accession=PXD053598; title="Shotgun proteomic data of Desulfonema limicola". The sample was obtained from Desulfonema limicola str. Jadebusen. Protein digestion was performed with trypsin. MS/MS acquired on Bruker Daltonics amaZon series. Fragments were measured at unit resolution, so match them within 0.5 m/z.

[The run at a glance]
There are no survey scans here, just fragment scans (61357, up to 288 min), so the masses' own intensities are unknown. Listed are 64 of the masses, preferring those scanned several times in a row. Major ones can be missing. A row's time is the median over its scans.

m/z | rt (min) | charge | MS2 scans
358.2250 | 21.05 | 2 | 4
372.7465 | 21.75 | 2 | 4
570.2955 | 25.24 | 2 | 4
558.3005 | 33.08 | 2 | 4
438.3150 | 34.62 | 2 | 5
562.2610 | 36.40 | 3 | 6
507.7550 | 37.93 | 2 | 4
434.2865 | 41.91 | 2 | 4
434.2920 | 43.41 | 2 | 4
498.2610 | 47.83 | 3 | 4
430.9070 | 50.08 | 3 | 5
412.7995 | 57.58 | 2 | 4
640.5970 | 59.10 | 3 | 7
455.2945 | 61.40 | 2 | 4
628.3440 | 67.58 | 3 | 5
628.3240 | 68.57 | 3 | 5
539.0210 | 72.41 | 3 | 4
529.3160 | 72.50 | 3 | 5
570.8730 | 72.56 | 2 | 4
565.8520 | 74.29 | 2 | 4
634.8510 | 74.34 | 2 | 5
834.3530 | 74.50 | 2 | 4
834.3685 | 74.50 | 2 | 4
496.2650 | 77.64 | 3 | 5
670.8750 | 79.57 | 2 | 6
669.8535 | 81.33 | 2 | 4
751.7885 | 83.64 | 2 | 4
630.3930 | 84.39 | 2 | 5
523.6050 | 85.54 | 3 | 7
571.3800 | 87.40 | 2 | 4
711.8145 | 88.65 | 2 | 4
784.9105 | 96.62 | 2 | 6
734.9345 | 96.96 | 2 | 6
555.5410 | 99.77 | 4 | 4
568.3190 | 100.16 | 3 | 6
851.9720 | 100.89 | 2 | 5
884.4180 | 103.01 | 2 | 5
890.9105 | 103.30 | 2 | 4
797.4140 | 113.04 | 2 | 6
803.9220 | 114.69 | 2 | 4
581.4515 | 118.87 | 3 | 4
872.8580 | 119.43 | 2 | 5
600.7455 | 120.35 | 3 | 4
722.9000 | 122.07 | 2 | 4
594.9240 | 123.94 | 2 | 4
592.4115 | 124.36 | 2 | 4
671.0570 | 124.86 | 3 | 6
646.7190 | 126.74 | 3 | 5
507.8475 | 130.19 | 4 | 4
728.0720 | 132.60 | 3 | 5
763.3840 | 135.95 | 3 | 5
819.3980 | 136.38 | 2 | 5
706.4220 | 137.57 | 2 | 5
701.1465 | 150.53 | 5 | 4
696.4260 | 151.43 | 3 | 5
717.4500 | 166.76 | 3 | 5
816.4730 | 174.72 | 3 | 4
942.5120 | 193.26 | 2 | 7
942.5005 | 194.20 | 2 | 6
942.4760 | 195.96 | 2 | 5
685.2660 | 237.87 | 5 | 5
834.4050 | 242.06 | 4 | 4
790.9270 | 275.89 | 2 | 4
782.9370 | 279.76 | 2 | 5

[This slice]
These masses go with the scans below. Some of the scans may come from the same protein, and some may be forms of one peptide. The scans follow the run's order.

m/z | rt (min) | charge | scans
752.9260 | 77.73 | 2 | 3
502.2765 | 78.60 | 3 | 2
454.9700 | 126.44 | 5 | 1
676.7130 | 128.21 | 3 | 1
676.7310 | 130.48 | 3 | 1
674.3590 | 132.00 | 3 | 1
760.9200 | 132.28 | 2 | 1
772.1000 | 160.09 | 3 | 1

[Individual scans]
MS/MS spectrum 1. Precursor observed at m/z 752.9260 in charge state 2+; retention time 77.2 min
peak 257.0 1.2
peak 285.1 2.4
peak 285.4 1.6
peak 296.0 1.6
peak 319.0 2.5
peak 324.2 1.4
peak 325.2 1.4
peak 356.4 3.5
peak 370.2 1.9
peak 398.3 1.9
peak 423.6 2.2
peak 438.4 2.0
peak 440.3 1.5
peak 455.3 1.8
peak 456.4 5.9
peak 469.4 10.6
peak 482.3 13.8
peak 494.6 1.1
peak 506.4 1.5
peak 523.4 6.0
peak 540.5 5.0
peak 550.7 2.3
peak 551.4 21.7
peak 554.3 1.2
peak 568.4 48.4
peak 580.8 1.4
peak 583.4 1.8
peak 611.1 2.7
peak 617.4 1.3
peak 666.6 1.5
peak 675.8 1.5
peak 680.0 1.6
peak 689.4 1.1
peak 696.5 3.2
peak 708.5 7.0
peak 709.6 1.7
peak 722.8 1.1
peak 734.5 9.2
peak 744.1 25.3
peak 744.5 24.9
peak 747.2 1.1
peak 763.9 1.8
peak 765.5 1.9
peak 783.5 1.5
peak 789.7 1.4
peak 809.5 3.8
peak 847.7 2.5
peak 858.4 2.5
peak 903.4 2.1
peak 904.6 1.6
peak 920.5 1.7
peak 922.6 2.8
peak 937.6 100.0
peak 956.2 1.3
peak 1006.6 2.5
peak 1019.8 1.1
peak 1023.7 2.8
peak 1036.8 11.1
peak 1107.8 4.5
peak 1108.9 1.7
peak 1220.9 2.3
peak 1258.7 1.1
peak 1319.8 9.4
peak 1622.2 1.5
Putative peptide: GQVIAVPGSITPHTK
Confidence: 0.99
Source protein: Elongation factor Tu (tuf1, A0A975B4W2)
What each peak is:
482.3	y4
583.4	y5
696.5	y6
937.6	y9
1036.8	y10
1107.8	y11
1220.9	y12
611.1	y12++
1319.8	y13
285.1	b3
469.4	b5
568.4	b6
809.5	b9
922.6	b10
1023.7	b11
551.4	b6-NH3
1006.6	b11-NH3
540.5	a6
744.1	p-H2O++
1108.9	y11 M+1

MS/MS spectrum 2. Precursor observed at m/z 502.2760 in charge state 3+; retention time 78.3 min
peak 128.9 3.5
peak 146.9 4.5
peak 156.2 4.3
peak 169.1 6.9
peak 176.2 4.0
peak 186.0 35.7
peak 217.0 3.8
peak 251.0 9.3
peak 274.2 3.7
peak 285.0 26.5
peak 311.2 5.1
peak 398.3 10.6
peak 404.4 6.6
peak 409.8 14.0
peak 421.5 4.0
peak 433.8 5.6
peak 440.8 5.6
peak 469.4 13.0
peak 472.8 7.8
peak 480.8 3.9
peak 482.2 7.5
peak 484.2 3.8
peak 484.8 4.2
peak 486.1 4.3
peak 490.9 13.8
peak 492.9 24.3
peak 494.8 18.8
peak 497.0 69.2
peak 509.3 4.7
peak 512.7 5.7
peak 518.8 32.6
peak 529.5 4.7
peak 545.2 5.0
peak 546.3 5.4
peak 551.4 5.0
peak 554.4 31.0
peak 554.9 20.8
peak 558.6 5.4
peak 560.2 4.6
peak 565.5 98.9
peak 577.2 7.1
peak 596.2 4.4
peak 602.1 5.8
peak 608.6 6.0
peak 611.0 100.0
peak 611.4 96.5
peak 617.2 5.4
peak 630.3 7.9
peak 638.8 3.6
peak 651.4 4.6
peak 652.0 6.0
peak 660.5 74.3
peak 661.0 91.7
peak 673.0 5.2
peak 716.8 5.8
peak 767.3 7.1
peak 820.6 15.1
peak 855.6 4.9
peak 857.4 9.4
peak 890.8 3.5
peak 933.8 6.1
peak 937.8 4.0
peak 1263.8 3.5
Same neutral mass as scan 1, at another charge. The peaks in common include that scan's b3, y4 and y12++.
Putative peptide: GQVIAVPGSITPHTK
Confidence: 0.99
Source protein: Elongation factor Tu (tuf1, A0A975B4W2)
What each peak is:
482.2	y4
518.8	y10++
554.4	y11++
611.0	y12++
660.5	y13++
186.0	b2
285.0	b3
398.3	b4
169.1	b2-NH3
551.4	b6-NH3
469.4	y9++ or b5

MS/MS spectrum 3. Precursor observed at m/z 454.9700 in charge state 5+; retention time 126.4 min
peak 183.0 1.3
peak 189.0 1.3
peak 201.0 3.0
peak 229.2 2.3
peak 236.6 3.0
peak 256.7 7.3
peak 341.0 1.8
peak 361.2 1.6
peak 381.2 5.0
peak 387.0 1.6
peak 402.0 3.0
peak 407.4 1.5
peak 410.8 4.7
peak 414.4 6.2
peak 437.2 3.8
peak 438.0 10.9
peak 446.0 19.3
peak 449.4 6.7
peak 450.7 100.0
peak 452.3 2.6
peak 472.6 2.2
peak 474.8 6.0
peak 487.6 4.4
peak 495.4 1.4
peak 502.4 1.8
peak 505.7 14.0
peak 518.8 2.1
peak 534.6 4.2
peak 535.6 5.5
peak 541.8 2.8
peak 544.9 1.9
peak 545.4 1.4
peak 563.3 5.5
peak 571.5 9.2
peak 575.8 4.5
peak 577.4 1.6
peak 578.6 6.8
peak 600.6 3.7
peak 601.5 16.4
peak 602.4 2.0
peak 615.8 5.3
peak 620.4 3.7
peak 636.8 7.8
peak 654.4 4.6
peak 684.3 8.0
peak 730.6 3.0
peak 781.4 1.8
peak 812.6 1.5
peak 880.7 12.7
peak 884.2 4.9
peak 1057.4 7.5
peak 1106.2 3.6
Putative peptide: no peptide assigned

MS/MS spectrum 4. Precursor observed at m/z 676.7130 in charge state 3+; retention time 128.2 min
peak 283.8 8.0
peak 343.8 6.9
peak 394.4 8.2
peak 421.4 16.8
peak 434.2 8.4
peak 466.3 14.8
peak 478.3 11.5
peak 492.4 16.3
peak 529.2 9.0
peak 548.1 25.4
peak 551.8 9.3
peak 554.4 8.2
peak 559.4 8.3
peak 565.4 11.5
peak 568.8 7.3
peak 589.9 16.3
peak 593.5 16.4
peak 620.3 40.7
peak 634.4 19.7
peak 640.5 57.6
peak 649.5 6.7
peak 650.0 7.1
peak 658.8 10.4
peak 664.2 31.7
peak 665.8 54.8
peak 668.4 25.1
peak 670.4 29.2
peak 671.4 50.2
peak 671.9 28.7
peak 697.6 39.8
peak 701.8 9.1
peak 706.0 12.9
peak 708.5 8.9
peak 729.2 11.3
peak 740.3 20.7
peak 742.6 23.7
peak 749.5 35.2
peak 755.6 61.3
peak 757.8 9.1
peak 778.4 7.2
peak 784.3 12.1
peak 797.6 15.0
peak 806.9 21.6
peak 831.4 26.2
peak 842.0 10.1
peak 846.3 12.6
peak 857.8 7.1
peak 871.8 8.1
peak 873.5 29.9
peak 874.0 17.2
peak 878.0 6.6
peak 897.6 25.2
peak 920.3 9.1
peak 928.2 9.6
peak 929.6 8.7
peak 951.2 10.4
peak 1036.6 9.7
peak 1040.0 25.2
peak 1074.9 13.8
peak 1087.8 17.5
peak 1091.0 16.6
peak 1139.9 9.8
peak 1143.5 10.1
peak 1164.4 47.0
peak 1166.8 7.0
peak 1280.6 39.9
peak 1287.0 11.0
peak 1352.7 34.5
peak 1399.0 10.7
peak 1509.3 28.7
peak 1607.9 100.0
Putative peptide: GIIHVNDPVEIVGIRPTAK
Confidence: 0.99
Source protein: Elongation factor Tu (tuf1, A0A975B4W2)
What each peak is:
742.6	y7
478.3	y9++
640.5	y12++
1607.9	y15
929.6	y17++
620.3	y17+++
634.4	b6
749.5	b7
1074.9	b10
1287.0	b12
729.2	b14++
554.4	y5-H2O
421.4	b4 or y8++

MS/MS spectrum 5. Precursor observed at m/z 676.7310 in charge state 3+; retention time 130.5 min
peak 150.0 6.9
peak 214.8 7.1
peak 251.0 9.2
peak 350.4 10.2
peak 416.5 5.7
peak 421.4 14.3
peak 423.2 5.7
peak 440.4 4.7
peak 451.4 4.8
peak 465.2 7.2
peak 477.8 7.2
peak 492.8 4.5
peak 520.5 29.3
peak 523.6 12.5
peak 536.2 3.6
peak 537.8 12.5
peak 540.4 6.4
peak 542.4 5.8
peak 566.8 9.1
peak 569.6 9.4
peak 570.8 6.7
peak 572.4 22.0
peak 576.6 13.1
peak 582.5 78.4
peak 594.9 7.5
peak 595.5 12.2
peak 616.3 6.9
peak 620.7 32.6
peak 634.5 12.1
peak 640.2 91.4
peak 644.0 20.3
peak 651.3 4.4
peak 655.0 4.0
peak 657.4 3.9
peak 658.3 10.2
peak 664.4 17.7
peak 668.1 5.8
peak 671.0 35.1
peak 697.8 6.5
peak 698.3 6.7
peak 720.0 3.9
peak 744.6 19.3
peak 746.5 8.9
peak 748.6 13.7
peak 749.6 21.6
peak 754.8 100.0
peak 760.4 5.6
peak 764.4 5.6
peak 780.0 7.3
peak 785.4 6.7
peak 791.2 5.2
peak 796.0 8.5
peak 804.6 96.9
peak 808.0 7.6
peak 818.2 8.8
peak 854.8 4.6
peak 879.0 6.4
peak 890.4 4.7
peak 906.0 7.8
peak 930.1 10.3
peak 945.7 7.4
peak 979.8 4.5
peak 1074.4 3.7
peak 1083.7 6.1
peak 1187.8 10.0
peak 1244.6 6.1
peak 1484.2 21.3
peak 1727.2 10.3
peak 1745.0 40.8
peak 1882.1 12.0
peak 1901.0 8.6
The same precursor as scan 4, but 2 min later. The peaks in common include scan 4's b6, b7, y9++ and y12++.
Putative peptide: GIIHVNDPVEIVGIRPTAK
Confidence: 0.99
Source protein: Elongation factor Tu (tuf1, A0A975B4W2)
What each peak is:
416.5	y4
572.4	y5
477.8	y9++
1083.7	y10
542.4	y10++
640.2	y12++
698.3	y13++
754.8	y14++
804.6	y15++
1745.0	y16
582.5	y16+++
421.4	b4
520.5	b5
634.5	b6
749.6	b7
945.7	b9
537.8	b10++
1187.8	b11
644.0	b12++
906.0	b17++
1882.1	b18
576.6	y16-H2O+++
720.0	b14-H2O++
671.0	p-H2O+++

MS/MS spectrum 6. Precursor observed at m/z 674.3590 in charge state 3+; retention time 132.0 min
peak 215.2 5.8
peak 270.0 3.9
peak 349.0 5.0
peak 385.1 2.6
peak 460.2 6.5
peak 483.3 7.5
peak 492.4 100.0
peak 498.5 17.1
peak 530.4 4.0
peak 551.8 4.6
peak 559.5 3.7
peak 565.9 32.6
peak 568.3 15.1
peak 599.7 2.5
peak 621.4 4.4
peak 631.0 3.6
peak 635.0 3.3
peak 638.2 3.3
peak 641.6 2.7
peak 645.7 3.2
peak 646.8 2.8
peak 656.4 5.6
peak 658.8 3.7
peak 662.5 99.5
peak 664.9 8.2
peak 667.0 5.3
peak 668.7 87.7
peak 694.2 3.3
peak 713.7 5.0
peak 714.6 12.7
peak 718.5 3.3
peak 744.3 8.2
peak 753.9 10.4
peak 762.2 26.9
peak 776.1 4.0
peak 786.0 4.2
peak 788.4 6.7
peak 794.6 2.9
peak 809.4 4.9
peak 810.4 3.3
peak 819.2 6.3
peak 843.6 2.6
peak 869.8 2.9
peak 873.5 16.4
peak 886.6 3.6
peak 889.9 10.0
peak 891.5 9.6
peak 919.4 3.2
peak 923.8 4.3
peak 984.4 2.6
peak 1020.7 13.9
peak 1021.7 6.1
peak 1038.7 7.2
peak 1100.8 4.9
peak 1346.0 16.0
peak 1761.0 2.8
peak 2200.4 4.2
Putative peptide: ELLDKYEFPGDDTPIIR
Confidence: 0.99
Source protein: Elongation factor Tu (tuf1, A0A975B4W2)
What each peak is:
498.5	y4
714.6	y6
886.6	y8
492.4	y9++
565.9	y10++
776.1	y13++
889.9	y15++
891.5	b7
1038.7	b8
568.3	b9++
762.2	b13++
483.3	y9-H2O++
621.4	y11-H2O++
1761.0	y15-H2O
873.5	b7-H2O
1020.7	b8-H2O
559.5	b9-H2O++
645.7	b11-H2O++
215.2	a2
668.7	p-H2O+++
1021.7	b8-H2O M+1

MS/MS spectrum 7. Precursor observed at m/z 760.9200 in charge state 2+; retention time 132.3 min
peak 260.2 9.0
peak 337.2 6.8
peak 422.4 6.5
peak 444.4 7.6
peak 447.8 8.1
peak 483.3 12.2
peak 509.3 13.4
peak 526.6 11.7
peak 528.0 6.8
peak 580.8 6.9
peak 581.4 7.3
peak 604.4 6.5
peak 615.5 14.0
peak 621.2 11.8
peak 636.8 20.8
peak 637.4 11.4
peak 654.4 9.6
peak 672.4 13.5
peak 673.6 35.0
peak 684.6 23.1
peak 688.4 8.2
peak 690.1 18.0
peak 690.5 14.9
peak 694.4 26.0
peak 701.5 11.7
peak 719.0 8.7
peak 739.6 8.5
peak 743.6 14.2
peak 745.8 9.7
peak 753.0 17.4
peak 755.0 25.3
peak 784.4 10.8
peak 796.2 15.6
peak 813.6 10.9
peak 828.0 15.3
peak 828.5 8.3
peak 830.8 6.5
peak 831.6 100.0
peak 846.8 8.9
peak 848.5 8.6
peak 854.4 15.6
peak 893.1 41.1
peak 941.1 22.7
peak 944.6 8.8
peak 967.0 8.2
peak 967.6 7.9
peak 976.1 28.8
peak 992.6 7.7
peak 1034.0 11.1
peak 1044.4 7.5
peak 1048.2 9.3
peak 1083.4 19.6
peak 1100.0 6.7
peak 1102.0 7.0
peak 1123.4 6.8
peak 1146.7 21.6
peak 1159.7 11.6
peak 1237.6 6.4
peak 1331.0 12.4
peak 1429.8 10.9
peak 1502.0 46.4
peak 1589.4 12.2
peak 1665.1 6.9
Putative peptide: FTIQSLSAGQLDLK
Confidence: 0.95
Source protein: Cohesin domain-containing protein (dnl_46000, A0A975GI67)
What each peak is:
260.2	y2
673.6	y6
831.6	y8
944.6	y9
1159.7	y11
580.8	y11++
690.5	b6
848.5	b8
1146.7	b11
813.6	y8-H2O
672.4	b6-H2O
830.8	b8-H2O

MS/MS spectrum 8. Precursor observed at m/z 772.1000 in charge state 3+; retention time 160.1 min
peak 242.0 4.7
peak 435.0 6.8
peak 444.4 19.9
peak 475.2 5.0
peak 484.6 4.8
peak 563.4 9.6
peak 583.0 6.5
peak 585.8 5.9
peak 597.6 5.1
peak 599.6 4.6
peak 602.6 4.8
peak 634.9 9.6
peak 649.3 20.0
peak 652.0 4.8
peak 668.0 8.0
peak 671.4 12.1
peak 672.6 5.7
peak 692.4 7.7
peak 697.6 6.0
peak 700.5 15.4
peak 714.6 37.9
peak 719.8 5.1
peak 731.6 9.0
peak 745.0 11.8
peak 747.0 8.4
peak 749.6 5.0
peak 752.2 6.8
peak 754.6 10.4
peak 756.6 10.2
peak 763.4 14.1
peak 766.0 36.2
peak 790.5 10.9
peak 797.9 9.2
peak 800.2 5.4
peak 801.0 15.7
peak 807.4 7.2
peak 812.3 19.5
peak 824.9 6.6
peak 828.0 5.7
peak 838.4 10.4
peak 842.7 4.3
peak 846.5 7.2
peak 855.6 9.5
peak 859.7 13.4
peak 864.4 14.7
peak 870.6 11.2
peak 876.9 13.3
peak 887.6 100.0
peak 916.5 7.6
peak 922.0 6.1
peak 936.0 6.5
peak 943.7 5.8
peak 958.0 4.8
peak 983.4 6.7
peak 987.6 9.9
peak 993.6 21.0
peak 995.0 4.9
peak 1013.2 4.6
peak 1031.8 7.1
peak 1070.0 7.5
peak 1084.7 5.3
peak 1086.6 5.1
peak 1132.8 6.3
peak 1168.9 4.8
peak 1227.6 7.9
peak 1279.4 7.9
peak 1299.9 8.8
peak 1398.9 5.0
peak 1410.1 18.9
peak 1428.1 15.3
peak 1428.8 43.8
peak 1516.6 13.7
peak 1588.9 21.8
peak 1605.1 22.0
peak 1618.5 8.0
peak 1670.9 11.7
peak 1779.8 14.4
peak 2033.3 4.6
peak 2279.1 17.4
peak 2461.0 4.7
Putative peptide: IKEIIGMMPITTVPQTPAFVK
Confidence: 0.99
Source protein: Chemotaxis protein CheW (cheW9, A0A975GHM9)
What each peak is:
790.5	y7
887.6	y8
444.4	y8++
1398.9	y13
859.7	y16++
242.0	b2
597.6	b5
916.5	b8
1227.6	b11
1428.1	b13
714.6	b13++
763.4	b14++
1084.7	b20++
870.6	y8-NH3
585.8	y11-H2O++
756.6	y14-H2O++

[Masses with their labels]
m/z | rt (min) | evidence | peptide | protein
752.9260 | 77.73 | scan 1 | GQVIAVPGSITPHTK | tuf1
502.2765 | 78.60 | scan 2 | GQVIAVPGSITPHTK | tuf1
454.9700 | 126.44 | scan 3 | unassigned | -
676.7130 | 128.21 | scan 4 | GIIHVNDPVEIVGIRPTAK | tuf1
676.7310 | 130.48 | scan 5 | GIIHVNDPVEIVGIRPTAK | tuf1
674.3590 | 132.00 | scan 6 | ELLDKYEFPGDDTPIIR | tuf1
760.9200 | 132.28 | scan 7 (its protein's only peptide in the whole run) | FTIQSLSAGQLDLK | Cohesin domain-containing protein (A0A975GI67) (rests on one peptide)
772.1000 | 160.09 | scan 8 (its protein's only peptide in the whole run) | IKEIIGMMPITTVPQTPAFVK | cheW9 (rests on one peptide)

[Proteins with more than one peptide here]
- Scans 1, 2, 4, 5 and 6: 3 peptides of Elongation factor Tu (tuf1, A0A975B4W2). These scans cover residues 156-172, 238-256 and 293-307 of its 397 residues.